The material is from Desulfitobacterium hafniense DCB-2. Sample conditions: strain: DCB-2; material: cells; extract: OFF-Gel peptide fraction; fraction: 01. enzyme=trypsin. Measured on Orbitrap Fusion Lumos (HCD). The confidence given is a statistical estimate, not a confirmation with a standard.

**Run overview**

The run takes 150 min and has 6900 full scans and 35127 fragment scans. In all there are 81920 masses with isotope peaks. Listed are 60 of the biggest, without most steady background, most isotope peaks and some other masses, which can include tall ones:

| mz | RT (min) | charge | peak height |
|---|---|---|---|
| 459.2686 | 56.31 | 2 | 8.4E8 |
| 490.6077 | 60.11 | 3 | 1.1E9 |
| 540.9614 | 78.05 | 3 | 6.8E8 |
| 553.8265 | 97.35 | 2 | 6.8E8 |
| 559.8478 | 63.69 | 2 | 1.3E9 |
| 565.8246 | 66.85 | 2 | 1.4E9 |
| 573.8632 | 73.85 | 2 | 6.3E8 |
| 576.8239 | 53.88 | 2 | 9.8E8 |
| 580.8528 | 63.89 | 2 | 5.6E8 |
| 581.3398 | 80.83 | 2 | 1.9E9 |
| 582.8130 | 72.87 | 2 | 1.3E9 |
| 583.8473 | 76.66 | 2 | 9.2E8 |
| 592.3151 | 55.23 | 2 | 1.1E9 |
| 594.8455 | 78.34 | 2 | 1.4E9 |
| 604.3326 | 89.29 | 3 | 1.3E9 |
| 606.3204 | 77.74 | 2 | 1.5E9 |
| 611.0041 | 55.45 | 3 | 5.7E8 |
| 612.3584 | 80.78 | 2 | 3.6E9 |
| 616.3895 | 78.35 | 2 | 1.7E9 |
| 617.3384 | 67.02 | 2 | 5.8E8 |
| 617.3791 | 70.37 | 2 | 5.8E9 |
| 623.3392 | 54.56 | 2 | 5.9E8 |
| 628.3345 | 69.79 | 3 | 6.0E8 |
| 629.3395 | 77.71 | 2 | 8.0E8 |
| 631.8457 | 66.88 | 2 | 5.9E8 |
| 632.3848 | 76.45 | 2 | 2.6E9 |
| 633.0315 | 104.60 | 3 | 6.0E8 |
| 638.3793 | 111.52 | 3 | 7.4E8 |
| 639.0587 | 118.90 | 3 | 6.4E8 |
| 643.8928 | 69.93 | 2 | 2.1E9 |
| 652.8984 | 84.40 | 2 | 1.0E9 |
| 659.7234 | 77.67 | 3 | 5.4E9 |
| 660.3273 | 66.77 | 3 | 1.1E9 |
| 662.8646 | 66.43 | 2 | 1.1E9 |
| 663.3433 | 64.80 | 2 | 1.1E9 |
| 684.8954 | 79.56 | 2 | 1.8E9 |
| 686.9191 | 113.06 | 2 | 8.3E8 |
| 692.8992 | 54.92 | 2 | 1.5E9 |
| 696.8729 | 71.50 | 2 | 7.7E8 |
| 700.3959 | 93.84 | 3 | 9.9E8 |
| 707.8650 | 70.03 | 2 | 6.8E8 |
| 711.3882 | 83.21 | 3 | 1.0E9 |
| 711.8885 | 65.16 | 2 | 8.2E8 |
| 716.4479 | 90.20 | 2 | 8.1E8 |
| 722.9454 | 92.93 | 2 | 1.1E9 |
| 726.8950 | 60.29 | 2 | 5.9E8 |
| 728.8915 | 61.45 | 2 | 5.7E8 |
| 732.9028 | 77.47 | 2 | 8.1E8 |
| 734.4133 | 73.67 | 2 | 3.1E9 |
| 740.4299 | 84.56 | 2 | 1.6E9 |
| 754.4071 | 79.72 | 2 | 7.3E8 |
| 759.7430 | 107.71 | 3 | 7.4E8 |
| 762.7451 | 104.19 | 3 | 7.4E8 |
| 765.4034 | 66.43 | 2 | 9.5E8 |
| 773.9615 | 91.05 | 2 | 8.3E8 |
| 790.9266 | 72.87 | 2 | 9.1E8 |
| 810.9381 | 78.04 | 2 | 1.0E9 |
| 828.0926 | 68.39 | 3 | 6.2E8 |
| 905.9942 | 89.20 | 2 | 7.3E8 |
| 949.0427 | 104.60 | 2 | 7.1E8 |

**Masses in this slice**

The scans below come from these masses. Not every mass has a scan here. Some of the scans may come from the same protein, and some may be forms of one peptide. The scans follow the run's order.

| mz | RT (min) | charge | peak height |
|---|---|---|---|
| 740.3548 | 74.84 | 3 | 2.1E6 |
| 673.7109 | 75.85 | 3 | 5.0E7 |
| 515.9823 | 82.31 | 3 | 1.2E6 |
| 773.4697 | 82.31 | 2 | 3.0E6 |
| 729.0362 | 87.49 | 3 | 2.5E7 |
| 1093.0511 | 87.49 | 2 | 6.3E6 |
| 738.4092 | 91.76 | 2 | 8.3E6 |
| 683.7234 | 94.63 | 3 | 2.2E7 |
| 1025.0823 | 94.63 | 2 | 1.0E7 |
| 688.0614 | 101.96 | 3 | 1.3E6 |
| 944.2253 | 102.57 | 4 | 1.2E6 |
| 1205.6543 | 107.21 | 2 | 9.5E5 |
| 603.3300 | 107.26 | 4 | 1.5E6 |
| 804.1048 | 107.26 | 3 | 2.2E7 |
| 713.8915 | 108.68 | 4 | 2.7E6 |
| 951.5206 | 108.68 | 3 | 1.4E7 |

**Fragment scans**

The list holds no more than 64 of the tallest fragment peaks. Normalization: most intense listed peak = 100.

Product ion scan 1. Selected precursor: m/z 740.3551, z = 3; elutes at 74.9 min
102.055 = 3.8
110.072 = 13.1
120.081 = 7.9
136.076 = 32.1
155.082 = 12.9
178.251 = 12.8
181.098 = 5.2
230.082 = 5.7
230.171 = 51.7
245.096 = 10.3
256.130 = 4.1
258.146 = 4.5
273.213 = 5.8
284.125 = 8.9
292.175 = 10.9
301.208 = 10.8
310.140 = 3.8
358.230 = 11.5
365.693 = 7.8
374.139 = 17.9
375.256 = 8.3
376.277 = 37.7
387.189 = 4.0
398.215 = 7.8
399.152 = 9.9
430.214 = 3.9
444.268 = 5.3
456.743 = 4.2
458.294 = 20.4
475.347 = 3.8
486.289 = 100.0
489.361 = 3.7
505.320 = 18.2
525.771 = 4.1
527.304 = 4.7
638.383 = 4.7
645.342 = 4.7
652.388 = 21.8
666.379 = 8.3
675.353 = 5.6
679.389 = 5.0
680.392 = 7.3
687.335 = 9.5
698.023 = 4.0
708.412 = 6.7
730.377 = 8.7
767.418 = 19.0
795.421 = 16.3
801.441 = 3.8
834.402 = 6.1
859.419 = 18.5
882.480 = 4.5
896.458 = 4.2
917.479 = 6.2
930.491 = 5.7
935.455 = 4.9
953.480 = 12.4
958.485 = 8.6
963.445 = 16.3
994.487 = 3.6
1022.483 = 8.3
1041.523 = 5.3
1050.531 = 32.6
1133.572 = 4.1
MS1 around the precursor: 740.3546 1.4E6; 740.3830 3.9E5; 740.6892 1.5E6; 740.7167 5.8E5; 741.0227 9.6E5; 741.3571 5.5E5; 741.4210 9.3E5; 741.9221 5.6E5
Sequence: (+229.16)-AGQPM(+15.99)EYM(+15.99)PGEDFEK(+229.16)
Est. probability: 0.99
Protein: Uncharacterized protein (Dhaf_4416, B8FVL9)
Marked peaks:
- immonium E, 102.06
- immonium F, 120.08
- immonium Y, 136.08
- internal-PG, 155.08
- cleaved tag, 230.17
- internal-PM(+15.99), 245.10
- a1+, 273.21
- internal-PGE, 284.13
- b1+, 301.21
- b2+, 358.23
- internal-PM(+15.99)E, 374.14
- y1+, 376.28
- internal-PGED, 399.15
- a3+, 458.29
- b3+, 486.29
- y2+, 505.32
- y7++, 525.77
- y3+, 652.39
- b5-CH4SO+, 666.38
- b5+, 730.38
- y4+, 767.42
- b6-CH4SO+, 795.42
- b6+, 859.42
- y5+, 896.46
- y6+, 953.48
- b7-CH4SO+, 958.49
- a7+, 994.49
- b7+, 1022.48
- y7+, 1050.53
- y8-CH4SO+, 1133.57

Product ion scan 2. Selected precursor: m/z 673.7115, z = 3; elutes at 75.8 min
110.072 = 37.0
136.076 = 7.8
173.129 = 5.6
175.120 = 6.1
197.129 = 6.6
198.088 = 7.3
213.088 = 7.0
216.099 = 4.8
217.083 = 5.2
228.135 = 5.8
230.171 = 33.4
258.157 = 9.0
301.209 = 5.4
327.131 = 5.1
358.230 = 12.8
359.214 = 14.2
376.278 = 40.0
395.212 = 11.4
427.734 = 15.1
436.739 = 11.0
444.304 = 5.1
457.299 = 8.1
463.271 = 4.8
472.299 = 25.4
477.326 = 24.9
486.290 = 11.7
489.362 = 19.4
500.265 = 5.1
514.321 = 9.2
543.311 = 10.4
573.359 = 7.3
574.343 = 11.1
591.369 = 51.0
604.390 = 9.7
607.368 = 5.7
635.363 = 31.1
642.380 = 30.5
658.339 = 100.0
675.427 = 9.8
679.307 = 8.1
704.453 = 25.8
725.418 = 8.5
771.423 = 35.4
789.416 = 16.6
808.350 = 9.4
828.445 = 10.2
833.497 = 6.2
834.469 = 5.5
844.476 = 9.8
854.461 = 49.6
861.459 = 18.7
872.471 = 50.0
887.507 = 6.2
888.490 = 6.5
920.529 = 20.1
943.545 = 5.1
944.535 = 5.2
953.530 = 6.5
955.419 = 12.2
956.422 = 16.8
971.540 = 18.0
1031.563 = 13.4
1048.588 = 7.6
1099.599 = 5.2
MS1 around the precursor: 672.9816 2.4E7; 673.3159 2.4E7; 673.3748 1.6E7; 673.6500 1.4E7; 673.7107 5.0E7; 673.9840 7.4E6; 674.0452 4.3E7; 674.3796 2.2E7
Sequence: (+229.16)-AGQGDLTVQSEINTK(+229.16)
Est. probability: 0.99
Protein: Methyl-accepting chemotaxis sensory transducer with Cache sensor (Dhaf_3311, B8G2H9)
Marked peaks:
- internal-QS-H2O, 198.09
- internal-QS, 216.10
- internal-SE, 217.08
- internal-VQ, 228.14
- cleaved tag, 230.17
- b1+, 301.21
- b2+, 358.23
- y1+, 376.28
- y2+, 477.33
- b3+, 486.29
- b4+, 543.31
- y3-H2O+, 573.36
- y3-NH3+, 574.34
- y3+, 591.37
- b5+, 658.34
- y4+, 704.45
- b6+, 771.42
- y5+, 833.50
- a7+, 844.48
- b7-H2O+, 854.46
- b7+, 872.47
- y6+, 920.53
- a8+, 943.55
- b8-H2O+, 953.53
- b8+, 971.54
- y7-NH3+, 1031.56
- y7+, 1048.59
- b9+, 1099.60

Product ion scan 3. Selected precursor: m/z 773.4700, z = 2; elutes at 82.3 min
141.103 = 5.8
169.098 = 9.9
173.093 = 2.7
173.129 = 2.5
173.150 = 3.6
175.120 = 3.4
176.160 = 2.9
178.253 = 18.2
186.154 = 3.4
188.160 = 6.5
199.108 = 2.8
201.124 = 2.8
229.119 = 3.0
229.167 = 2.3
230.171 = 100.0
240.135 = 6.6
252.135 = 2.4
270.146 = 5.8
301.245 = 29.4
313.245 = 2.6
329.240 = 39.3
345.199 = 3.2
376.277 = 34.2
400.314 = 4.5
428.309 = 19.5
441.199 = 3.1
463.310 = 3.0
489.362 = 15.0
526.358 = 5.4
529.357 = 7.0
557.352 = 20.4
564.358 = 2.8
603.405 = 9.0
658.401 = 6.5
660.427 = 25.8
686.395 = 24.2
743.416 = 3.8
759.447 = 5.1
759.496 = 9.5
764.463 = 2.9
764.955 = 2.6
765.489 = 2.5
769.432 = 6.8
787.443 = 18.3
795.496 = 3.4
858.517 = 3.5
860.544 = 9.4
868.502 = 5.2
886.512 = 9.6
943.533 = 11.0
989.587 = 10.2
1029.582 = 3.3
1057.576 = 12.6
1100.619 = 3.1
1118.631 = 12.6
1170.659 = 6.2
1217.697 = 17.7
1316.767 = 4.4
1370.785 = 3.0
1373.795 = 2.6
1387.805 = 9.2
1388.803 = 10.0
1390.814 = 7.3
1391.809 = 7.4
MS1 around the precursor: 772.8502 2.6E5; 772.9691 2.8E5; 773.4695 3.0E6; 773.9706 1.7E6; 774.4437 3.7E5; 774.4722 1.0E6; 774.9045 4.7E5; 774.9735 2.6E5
Sequence: (+229.16)-VVEETVGNIK(+229.16)
Est. probability: 0.99
Protein: Methyl-accepting chemotaxis sensory transducer with Cache sensor (Dhaf_3311, B8G2H9)
Marked peaks:
- internal-TV-CO, 173.13
- internal-TV, 201.12
- internal-VE, 229.12
- cleaved tag, 230.17
- a1+, 301.25
- b1+, 329.24
- y1+, 376.28
- a2+, 400.31
- b2+, 428.31
- y2+, 489.36
- a3+, 529.36
- b3+, 557.35
- y3+, 603.41
- a4+, 658.40
- y4+, 660.43
- b4+, 686.40
- a5+, 759.45
- y5+, 759.50
- p-H2O++, 764.46
- p-NH3++, 764.96
- b5-H2O+, 769.43
- b5+, 787.44
- a6+, 858.52
- y6+, 860.54
- b6-H2O+, 868.50
- b6+, 886.51
- b7+, 943.53
- y7+, 989.59
- a8+, 1029.58
- b8+, 1057.58
- y8-H2O+, 1100.62
- y8+, 1118.63
- b9+, 1170.66
- y9+, 1217.70

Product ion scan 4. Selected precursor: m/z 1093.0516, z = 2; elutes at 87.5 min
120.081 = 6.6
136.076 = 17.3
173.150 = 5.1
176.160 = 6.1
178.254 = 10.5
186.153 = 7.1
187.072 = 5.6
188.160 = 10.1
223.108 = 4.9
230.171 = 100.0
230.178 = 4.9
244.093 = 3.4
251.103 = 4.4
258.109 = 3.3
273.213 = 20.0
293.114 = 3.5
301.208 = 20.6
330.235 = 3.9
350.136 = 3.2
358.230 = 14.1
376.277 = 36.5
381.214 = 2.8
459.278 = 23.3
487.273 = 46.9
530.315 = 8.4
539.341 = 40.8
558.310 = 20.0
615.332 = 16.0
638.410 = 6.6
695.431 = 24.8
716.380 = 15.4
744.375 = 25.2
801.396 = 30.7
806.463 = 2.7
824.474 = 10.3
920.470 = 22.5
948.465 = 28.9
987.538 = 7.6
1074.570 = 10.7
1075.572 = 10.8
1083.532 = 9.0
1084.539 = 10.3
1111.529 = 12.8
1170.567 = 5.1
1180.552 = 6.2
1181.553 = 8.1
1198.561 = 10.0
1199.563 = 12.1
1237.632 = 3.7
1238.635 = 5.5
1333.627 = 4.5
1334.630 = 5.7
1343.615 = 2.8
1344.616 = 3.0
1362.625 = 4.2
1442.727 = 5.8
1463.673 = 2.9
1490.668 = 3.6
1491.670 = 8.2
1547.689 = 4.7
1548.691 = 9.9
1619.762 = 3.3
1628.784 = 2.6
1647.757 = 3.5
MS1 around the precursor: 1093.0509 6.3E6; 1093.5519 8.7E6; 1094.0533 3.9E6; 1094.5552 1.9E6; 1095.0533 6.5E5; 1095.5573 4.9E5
Sequence: (+229.16)-AGEAGEGFYSYEGVYK(+229.16)
Est. probability: 0.99
Protein: Methyl-accepting chemotaxis sensory transducer with Cache sensor (Dhaf_3311, B8G2H9)
Marked peaks:
- immonium F, 120.08
- immonium Y, 136.08
- internal-GE, 187.07
- internal-YS-CO, 223.11
- cleaved tag, 230.17
- internal-GEG, 244.09
- internal-YS, 251.10
- internal-GEA, 258.11
- a1+, 273.21
- internal-YE, 293.11
- b1+, 301.21
- a2+, 330.24
- internal-YEG, 350.14
- b2+, 358.23
- y1+, 376.28
- a3+, 459.28
- b3+, 487.27
- a4+, 530.32
- y2+, 539.34
- b4+, 558.31
- b5+, 615.33
- y3+, 638.41
- y4+, 695.43
- a6+, 716.38
- b6+, 744.38
- b7+, 801.40
- y5-H2O+, 806.46
- y5+, 824.47
- a8+, 920.47
- b8+, 948.47
- y6+, 987.54
- y7+, 1074.57
- y7+ M+1, 1075.57
- a9+, 1083.53
- p-NH3++, 1084.54
- b9+, 1111.53
- a10+, 1170.57
- b10-H2O+, 1180.55
- b10-H2O+ M+1, 1181.55
- b10+, 1198.56
- b10+ M+1, 1199.56
- y8+, 1237.63
- y8+ M+1, 1238.64
- b11-H2O+, 1343.62
- b11-H2O+ M+1, 1344.62
- b12+, 1490.67
- b13+, 1547.69

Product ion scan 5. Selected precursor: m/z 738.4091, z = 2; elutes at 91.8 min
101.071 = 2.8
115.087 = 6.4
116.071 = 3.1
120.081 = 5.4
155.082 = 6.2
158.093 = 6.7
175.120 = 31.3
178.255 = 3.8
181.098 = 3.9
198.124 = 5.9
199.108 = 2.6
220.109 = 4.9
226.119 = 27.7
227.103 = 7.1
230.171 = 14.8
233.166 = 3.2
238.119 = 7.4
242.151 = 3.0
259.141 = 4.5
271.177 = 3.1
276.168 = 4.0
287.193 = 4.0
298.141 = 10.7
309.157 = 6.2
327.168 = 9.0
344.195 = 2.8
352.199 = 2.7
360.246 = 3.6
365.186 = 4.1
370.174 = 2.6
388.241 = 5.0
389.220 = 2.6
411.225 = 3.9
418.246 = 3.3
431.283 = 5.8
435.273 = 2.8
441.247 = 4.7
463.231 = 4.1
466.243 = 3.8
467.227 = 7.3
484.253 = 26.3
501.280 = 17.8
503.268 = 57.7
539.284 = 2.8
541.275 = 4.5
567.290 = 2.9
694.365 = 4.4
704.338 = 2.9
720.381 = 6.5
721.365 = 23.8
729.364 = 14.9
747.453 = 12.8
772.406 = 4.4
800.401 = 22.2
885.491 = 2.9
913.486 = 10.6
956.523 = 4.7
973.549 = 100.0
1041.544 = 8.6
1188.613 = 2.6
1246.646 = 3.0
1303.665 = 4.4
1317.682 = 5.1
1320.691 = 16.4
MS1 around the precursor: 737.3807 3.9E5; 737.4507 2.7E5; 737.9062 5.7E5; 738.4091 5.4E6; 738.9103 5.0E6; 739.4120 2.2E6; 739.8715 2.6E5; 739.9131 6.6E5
Sequence: (+229.16)-GTDPEALQFLR
Est. probability: 0.99
Protein: Uncharacterized protein (Dhaf_4416, B8FVL9)
Marked peaks:
- immonium Q, 101.07
- immonium F, 120.08
- y1-NH3+, 158.09
- y1+, 175.12
- internal-PE-CO, 199.11
- internal-PE, 227.10
- cleaved tag, 230.17
- internal-LQ, 242.15
- y2-NH3+, 271.18
- b1+, 287.19
- internal-PEA, 298.14
- a2+, 360.25
- b2+, 388.24
- internal-LQF, 389.22
- internal-PEAL, 411.23
- y3-NH3+, 418.25
- y3+, 435.27
- b3+, 503.27
- internal-PEALQ, 539.28
- b5+, 729.36
- y6+, 747.45
- a6+, 772.41
- b6+, 800.40
- a7+, 885.49
- b7+, 913.49
- y8-NH3+, 956.52
- y8+, 973.55
- b8+, 1041.54
- b9+, 1188.61

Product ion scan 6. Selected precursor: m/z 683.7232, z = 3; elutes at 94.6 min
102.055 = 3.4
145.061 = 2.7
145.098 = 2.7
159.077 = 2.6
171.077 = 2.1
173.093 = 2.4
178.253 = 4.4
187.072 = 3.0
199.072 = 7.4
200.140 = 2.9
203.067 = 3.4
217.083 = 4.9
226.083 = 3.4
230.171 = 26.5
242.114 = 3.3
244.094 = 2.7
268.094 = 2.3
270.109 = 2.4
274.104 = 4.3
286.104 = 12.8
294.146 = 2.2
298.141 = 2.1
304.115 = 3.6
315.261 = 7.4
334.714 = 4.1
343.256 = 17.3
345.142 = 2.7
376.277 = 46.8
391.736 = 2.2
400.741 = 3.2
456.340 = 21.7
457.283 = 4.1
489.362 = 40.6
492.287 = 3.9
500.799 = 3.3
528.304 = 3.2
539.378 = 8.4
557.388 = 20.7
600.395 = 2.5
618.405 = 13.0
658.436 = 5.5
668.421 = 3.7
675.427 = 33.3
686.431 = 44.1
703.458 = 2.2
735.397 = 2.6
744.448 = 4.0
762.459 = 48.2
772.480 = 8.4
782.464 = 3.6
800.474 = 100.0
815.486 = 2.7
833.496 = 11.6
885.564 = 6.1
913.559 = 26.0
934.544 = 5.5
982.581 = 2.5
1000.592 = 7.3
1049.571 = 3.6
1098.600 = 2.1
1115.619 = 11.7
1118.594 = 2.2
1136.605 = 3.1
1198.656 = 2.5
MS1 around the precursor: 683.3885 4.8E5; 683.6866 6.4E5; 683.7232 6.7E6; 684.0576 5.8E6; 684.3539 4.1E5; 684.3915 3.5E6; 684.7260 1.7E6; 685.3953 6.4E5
Sequence: (+229.16)-ILTENLSDTASGELK(+229.16)
Est. probability: 0.99
Protein: Methyl-accepting chemotaxis sensory transducer with Cache sensor (Dhaf_3311, B8G2H9)
Marked peaks:
- immonium E, 102.06
- internal-SG, 145.06
- internal-TA-CO, 145.10
- internal-AS, 159.08
- internal-TA, 173.09
- internal-GE, 187.07
- internal-DT-H2O, 199.07
- internal-SD, 203.07
- internal-DT, 217.08
- internal-EN-H2O, 226.08
- cleaved tag, 230.17
- internal-EN, 244.09
- internal-SGE, 274.10
- internal-SDT-H2O, 286.10
- internal-SDT, 304.12
- a1+, 315.26
- b1+, 343.26
- internal-TEN, 345.14
- y1+, 376.28
- b2+, 456.34
- y2+, 489.36
- b3-H2O+, 539.38
- b3+, 557.39
- y3-H2O+, 600.40
- y3+, 618.41
- a4+, 658.44
- b4-H2O+, 668.42
- y4+, 675.43
- b4+, 686.43
- y5-H2O+, 744.45
- y5+, 762.46
- a5+, 772.48
- b5-H2O+, 782.46
- b5+, 800.47
- y6-H2O+, 815.49
- y6+, 833.50
- a6+, 885.56
- b6+, 913.56
- y7+, 934.54
- b7-H2O+, 982.58
- b7+, 1000.59
- y8+, 1049.57
- b8-NH3+, 1098.60
- b8+, 1115.62
- y9-H2O+, 1118.59
- y9+, 1136.61
- b9-H2O+, 1198.66

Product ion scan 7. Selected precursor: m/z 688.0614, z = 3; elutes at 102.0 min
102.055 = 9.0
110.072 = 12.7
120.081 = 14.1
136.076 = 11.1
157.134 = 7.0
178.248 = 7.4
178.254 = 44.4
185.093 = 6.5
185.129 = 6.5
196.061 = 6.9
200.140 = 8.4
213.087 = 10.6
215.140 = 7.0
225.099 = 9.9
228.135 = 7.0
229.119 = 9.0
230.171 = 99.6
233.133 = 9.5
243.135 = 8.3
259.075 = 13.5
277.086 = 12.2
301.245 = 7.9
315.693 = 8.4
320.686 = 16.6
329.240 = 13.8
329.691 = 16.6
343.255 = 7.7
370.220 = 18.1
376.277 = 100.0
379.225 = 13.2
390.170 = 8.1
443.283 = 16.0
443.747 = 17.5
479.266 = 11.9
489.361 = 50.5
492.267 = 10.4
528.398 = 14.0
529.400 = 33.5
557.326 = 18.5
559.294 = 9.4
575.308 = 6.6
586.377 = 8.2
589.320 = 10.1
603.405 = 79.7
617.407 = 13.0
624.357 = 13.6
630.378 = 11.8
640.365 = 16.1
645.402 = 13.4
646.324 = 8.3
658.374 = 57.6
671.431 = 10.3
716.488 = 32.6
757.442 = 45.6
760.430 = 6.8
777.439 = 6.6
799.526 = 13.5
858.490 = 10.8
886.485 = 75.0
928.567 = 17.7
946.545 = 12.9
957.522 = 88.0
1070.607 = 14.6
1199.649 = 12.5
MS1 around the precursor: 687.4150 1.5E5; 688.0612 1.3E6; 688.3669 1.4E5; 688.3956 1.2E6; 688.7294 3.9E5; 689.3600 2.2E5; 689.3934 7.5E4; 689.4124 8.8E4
Sequence: (+229.16)-VNNTVEAIEM(+15.99)INIK(+229.16)
Est. probability: 0.99
Protein: Methyl-accepting chemotaxis sensory transducer with Cache sensor (Dhaf_3311, B8G2H9)
Marked peaks:
- immonium E, 102.06
- internal-AI-CO, 157.13
- internal-AI, 185.13
- internal-IN-CO, 200.14
- internal-IE-CO, 215.14
- internal-IN, 228.14
- internal-VE, 229.12
- cleaved tag, 230.17
- internal-IE, 243.14
- internal-EM(+15.99)-H2O, 259.08
- internal-EM(+15.99), 277.09
- a1+, 301.25
- b1+, 329.24
- y1+, 376.28
- internal-IEM(+15.99), 390.17
- b2+, 443.28
- y2+, 489.36
- b3+, 557.33
- y3-NH3+, 586.38
- y3+, 603.41
- a4+, 630.38
- b4-H2O+, 640.37
- b4+, 658.37
- y4+, 716.49
- b5+, 757.44
- y5-CH4SO+, 799.53
- a6+, 858.49
- b6+, 886.49
- y6-CH4SO+, 928.57
- b7+, 957.52
- b8+, 1070.61
- b9+, 1199.65

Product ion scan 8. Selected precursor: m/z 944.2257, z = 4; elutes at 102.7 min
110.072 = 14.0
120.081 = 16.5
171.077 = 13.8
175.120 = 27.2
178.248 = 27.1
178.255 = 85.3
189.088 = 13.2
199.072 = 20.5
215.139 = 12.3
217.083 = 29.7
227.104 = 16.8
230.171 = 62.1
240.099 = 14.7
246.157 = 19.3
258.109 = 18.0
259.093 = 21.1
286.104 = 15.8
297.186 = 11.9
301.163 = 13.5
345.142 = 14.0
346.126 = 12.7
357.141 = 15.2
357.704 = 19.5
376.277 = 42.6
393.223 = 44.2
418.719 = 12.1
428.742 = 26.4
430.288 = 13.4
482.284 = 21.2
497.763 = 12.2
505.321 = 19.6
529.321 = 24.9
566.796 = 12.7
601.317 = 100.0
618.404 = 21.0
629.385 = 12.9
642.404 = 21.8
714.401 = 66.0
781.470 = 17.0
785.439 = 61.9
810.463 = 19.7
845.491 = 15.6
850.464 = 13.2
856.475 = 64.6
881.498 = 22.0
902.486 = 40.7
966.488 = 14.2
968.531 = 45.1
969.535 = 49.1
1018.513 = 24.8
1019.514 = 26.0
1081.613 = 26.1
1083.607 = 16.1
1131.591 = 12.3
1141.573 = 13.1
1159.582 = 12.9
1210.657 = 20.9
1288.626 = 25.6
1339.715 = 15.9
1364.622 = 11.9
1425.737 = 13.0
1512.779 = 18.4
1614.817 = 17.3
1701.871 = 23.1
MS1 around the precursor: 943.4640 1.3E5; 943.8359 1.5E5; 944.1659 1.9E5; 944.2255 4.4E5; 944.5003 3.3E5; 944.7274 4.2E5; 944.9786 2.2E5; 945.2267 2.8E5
Sequence: (+229.16)-GAQDLAASSEELAASSEQVSTSSQEISASIQHVAR
Est. probability: 0.90
Protein: Methyl-accepting chemotaxis sensory transducer with Cache sensor (Dhaf_3311, B8G2H9)
Marked peaks:
- immonium H, 110.07
- y1+, 175.12
- cleaved tag, 230.17
- y2+, 246.16
- internal-SEQ, 345.14
- internal-SEE, 346.13
- y4+, 482.28
- b4+, 601.32
- b5+, 714.40
- b6+, 785.44
- y7+, 810.46
- b7+, 856.48
- y8+, 881.50
- y9+, 968.53
- y9+ M+1, 969.54
- y10+, 1081.61
- a10+, 1131.59
- b10-H2O+, 1141.57
- b10+, 1159.58
- y11+, 1210.66
- b11+, 1288.63
- y13+, 1425.74
- y14+, 1512.78

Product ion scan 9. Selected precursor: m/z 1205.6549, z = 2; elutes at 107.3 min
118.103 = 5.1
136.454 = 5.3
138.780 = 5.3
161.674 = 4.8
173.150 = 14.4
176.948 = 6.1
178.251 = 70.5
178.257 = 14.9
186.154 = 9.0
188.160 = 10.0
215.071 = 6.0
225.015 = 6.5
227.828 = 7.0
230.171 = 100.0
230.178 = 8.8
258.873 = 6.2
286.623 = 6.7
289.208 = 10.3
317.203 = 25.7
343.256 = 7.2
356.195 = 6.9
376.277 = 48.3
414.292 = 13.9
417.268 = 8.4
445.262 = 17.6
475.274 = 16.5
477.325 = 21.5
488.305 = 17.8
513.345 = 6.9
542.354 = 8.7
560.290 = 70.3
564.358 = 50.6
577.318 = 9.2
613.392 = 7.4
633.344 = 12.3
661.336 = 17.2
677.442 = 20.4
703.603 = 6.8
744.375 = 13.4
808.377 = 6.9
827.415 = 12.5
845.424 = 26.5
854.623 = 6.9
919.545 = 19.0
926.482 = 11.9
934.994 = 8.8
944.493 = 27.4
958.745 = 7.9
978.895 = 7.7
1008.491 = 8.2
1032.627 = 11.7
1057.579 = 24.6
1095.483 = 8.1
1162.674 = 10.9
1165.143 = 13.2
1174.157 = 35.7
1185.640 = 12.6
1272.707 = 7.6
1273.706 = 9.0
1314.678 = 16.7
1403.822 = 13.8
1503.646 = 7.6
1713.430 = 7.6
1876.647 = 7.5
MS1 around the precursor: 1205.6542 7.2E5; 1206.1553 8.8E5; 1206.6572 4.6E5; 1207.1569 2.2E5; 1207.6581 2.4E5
Sequence: (+229.16)-SQDTM(+15.99)TVLQELNQLSTK(+229.16)
Est. probability: 0.99
Protein: Methyl-accepting chemotaxis sensory transducer with Cache sensor (Dhaf_3311, B8G2H9)
Marked peaks:
- cleaved tag, 230.17
- a1+, 289.21
- b1+, 317.20
- internal-LNQ, 356.20
- y1+, 376.28
- a2+, 417.27
- b2+, 445.26
- y2+, 477.33
- b3+, 560.29
- y3+, 564.36
- a4+, 633.34
- b4+, 661.34
- y4+, 677.44
- b5-CH4SO+, 744.38
- b5+, 808.38
- b6-CH4SO+, 845.42
- y6+, 919.55
- b7-CH4SO+, 944.49
- b7+, 1008.49
- y7+, 1032.63
- b8-CH4SO+, 1057.58
- b9-CH4SO+, 1185.64
- y9-NH3+, 1272.71
- y9-NH3+ M+1, 1273.71
- b10-CH4SO+, 1314.68

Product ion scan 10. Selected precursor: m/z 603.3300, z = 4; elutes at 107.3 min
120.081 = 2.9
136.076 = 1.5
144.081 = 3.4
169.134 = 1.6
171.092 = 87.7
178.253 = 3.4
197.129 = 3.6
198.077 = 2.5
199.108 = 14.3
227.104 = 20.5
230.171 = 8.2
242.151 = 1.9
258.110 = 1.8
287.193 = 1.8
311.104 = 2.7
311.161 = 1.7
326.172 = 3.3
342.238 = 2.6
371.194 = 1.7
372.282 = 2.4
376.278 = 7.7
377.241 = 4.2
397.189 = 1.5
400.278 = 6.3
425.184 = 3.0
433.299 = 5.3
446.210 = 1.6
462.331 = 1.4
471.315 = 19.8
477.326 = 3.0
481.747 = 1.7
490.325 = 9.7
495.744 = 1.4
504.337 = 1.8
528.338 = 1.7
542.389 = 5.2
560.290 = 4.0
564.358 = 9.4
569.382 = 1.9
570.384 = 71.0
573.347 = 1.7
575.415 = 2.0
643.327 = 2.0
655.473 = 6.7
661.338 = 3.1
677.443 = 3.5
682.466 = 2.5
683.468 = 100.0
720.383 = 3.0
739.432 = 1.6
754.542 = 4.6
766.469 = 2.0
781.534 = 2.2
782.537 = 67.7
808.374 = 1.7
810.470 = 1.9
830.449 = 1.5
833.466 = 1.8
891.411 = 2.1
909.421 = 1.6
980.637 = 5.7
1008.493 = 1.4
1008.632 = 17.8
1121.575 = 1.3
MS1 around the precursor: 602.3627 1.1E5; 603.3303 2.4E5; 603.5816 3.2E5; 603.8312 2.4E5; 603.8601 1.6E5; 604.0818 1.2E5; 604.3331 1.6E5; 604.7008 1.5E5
Same neutral mass as scan 9, in a different charge state and at about the same time. Shared peaks include scan 9's b3+, b4+, b5+, b7+, y1+, y2+, y3+ and y4+.
Sequence: (+229.16)-SQDTM(+15.99)TVLQELNQLSTK(+229.16)
Est. probability: 0.90
Protein: Methyl-accepting chemotaxis sensory transducer with Cache sensor (Dhaf_3311, B8G2H9)
Marked peaks:
- cleaved tag, 230.17
- y1+, 376.28
- y2+, 477.33
- b3+, 560.29
- y3+, 564.36
- b4-H2O+, 643.33
- b4+, 661.34
- y4+, 677.44
- b5+, 808.37
- b6-H2O+, 891.41
- b6+, 909.42
- b7+, 1008.49
- b8+, 1121.58

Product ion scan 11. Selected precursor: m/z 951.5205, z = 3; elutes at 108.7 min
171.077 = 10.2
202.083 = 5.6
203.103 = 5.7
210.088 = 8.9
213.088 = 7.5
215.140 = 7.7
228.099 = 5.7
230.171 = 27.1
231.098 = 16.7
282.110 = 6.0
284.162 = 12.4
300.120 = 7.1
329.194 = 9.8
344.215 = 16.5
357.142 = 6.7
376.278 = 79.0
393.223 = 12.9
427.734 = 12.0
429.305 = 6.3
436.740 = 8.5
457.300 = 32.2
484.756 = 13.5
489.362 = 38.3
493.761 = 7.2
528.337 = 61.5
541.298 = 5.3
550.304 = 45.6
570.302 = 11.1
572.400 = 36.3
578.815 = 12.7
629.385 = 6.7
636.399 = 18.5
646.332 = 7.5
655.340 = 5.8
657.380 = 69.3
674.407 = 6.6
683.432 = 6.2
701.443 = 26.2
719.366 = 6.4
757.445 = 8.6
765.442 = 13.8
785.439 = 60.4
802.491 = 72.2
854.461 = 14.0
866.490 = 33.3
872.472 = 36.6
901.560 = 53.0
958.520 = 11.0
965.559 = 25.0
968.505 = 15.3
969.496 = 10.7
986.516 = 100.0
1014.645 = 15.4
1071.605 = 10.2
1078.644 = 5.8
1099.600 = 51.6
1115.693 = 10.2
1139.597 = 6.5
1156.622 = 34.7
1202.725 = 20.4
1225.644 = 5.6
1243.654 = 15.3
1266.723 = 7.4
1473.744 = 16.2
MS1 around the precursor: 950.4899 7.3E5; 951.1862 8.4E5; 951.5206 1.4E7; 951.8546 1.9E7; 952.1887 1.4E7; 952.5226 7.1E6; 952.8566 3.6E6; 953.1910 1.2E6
Sequence: (+229.16)-NLAEQSNLGSTEISTLVTEM(+15.99)IK(+229.16)
Est. probability: 0.99
Protein: Methyl-accepting chemotaxis sensory transducer with Cache sensor (Dhaf_3311, B8G2H9)
Marked peaks:
- internal-SN, 202.08
- internal-TE-CO, 203.10
- internal-TE-H2O, 213.09
- internal-TL, 215.14
- cleaved tag, 230.17
- internal-TE, 231.10
- b1+, 344.22
- y1+, 376.28
- a2+, 429.31
- b2+, 457.30
- y2+, 489.36
- b3+, 528.34
- y3-CH4SO+, 572.40
- a4+, 629.39
- y3+, 636.40
- b4+, 657.38
- y4-CH4SO+, 701.44
- a5+, 757.45
- y4+, 765.44
- b5+, 785.44
- y5-CH4SO+, 802.49
- b6-H2O+, 854.46
- y5+, 866.49
- b6+, 872.47
- y6-CH4SO+, 901.56
- a7+, 958.52
- y6+, 965.56
- b7-H2O+, 968.51
- b7-NH3+, 969.50
- b7+, 986.52
- y7-CH4SO+, 1014.65
- a8+, 1071.61
- y7+, 1078.64
- b8+, 1099.60
- y8-CH4SO+, 1115.69
- b9-NH3+, 1139.60
- b9+, 1156.62
- y9-CH4SO+, 1202.73
- b10-H2O+, 1225.64
- b10+, 1243.65
- y9+, 1266.72
- b12+, 1473.74

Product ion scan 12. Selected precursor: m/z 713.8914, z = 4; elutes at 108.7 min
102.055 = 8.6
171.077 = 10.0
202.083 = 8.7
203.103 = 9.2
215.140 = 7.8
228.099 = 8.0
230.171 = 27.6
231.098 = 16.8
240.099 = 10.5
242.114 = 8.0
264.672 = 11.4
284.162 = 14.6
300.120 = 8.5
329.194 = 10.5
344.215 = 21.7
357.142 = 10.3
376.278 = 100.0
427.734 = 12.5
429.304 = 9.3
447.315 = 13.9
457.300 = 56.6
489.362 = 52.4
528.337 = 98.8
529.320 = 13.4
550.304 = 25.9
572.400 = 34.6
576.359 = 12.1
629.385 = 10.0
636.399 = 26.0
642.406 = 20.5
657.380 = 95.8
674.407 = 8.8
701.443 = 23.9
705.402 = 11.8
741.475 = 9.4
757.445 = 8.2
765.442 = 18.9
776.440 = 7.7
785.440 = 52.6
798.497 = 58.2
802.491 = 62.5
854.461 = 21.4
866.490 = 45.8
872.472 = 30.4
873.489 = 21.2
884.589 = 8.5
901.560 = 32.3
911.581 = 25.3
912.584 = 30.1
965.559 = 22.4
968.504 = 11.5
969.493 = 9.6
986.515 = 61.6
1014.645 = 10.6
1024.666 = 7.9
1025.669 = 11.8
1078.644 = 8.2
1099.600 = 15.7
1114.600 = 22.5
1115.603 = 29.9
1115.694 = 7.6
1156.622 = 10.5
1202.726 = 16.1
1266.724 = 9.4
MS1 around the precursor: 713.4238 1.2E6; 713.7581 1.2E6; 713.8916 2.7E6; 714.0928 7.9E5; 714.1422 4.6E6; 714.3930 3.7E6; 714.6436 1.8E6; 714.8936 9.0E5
The same neutral mass as scan 11, in a different charge state and at about the same time. Shared peaks include scan 11's y1+, y2+, y3+, y4+, y5+, y6+, y7+ and y9+.
Sequence: (+229.16)-NLAEQSNLGSTEISTLVTEM(+15.99)IK(+229.16)
Est. probability: 0.99
Protein: Methyl-accepting chemotaxis sensory transducer with Cache sensor (Dhaf_3311, B8G2H9)
Marked peaks:
- immonium E, 102.06
- internal-SN, 202.08
- internal-TE-CO, 203.10
- internal-TL, 215.14
- cleaved tag, 230.17
- internal-TE, 231.10
- b1+, 344.22
- y1+, 376.28
- a2+, 429.30
- b2+, 457.30
- y2+, 489.36
- b3+, 528.34
- y3-CH4SO+, 572.40
- a4+, 629.39
- y3+, 636.40
- b4+, 657.38
- y4-CH4SO+, 701.44
- a5+, 757.45
- y4+, 765.44
- b5+, 785.44
- y5-CH4SO+, 802.49
- b6-H2O+, 854.46
- y5+, 866.49
- b6+, 872.47
- y6-CH4SO+, 901.56
- y6+, 965.56
- b7-H2O+, 968.50
- b7-NH3+, 969.49
- b7+, 986.52
- y7-CH4SO+, 1014.65
- y7+, 1078.64
- b8+, 1099.60
- y8-CH4SO+, 1115.69
- b9+, 1156.62
- y9-CH4SO+, 1202.73
- y9+, 1266.72
Looks chimeric with: (+229.16)-GLEIVGIIPGSPAEEAK(+229.16) (3+, m/z 713.42): y2+ 447.32, b3+ 529.32, y3+ 576.36, b4+ 642.41, y4+ 705.40, b5+ 741.48, y5+ 776.44, b6+ 798.50, y6+ 873.49, b7+ 911.58, b8+ 1024.67, y9+ 1114.60

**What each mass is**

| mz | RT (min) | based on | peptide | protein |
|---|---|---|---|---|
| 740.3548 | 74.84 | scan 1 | (+229.16)-AGQPM(+15.99)EYM(+15.99)PGEDFEK(+229.16) | Uncharacterized protein (B8FVL9) |
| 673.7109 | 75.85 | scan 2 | (+229.16)-AGQGDLTVQSEINTK(+229.16) | Methyl-accepting chemotaxis sensory transducer with Cache sensor (B8G2H9) |
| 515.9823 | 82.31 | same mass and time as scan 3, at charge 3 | (+229.16)-VVEETVGNIK(+229.16) | Methyl-accepting chemotaxis sensory transducer with Cache sensor (B8G2H9) |
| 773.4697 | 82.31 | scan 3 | (+229.16)-VVEETVGNIK(+229.16) | Methyl-accepting chemotaxis sensory transducer with Cache sensor (B8G2H9) |
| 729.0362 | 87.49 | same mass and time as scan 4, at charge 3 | (+229.16)-AGEAGEGFYSYEGVYK(+229.16) | Methyl-accepting chemotaxis sensory transducer with Cache sensor (B8G2H9) |
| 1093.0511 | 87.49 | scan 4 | (+229.16)-AGEAGEGFYSYEGVYK(+229.16) | Methyl-accepting chemotaxis sensory transducer with Cache sensor (B8G2H9) |
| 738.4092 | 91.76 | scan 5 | (+229.16)-GTDPEALQFLR | Uncharacterized protein (B8FVL9) |
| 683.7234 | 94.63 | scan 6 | (+229.16)-ILTENLSDTASGELK(+229.16) | Methyl-accepting chemotaxis sensory transducer with Cache sensor (B8G2H9) |
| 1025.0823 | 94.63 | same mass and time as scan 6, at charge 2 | (+229.16)-ILTENLSDTASGELK(+229.16) | Methyl-accepting chemotaxis sensory transducer with Cache sensor (B8G2H9) |
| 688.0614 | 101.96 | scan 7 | (+229.16)-VNNTVEAIEM(+15.99)INIK(+229.16) | Methyl-accepting chemotaxis sensory transducer with Cache sensor (B8G2H9) |
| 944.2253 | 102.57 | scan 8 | (+229.16)-GAQDLAASSEELAASSEQVSTSSQEISASIQHVAR | Methyl-accepting chemotaxis sensory transducer with Cache sensor (B8G2H9) |
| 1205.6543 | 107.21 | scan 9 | (+229.16)-SQDTM(+15.99)TVLQELNQLSTK(+229.16) | Methyl-accepting chemotaxis sensory transducer with Cache sensor (B8G2H9) |
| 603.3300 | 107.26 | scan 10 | (+229.16)-SQDTM(+15.99)TVLQELNQLSTK(+229.16) | Methyl-accepting chemotaxis sensory transducer with Cache sensor (B8G2H9) |
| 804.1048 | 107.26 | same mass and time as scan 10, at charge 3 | (+229.16)-SQDTM(+15.99)TVLQELNQLSTK(+229.16) | Methyl-accepting chemotaxis sensory transducer with Cache sensor (B8G2H9) |
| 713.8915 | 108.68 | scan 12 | (+229.16)-NLAEQSNLGSTEISTLVTEM(+15.99)IK(+229.16) | Methyl-accepting chemotaxis sensory transducer with Cache sensor (B8G2H9) |
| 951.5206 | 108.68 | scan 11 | (+229.16)-NLAEQSNLGSTEISTLVTEM(+15.99)IK(+229.16) | Methyl-accepting chemotaxis sensory transducer with Cache sensor (B8G2H9) |

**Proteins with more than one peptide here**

- Scans 1 and 5: 2 peptides of Uncharacterized protein (Dhaf_4416, B8FVL9). These scans cover residues 264-274 and 293-307 of its 327 residues.
- Scans 2, 3, 4, 6, 7, 8, 9, 10, 11 and 12: 8 peptides of Methyl-accepting chemotaxis sensory transducer with Cache sensor (Dhaf_3311, B8G2H9). These scans cover residues 244-258, 266-281, 349-363, 390-424, 475-505, 550-571 and 607-616 of its 695 residues.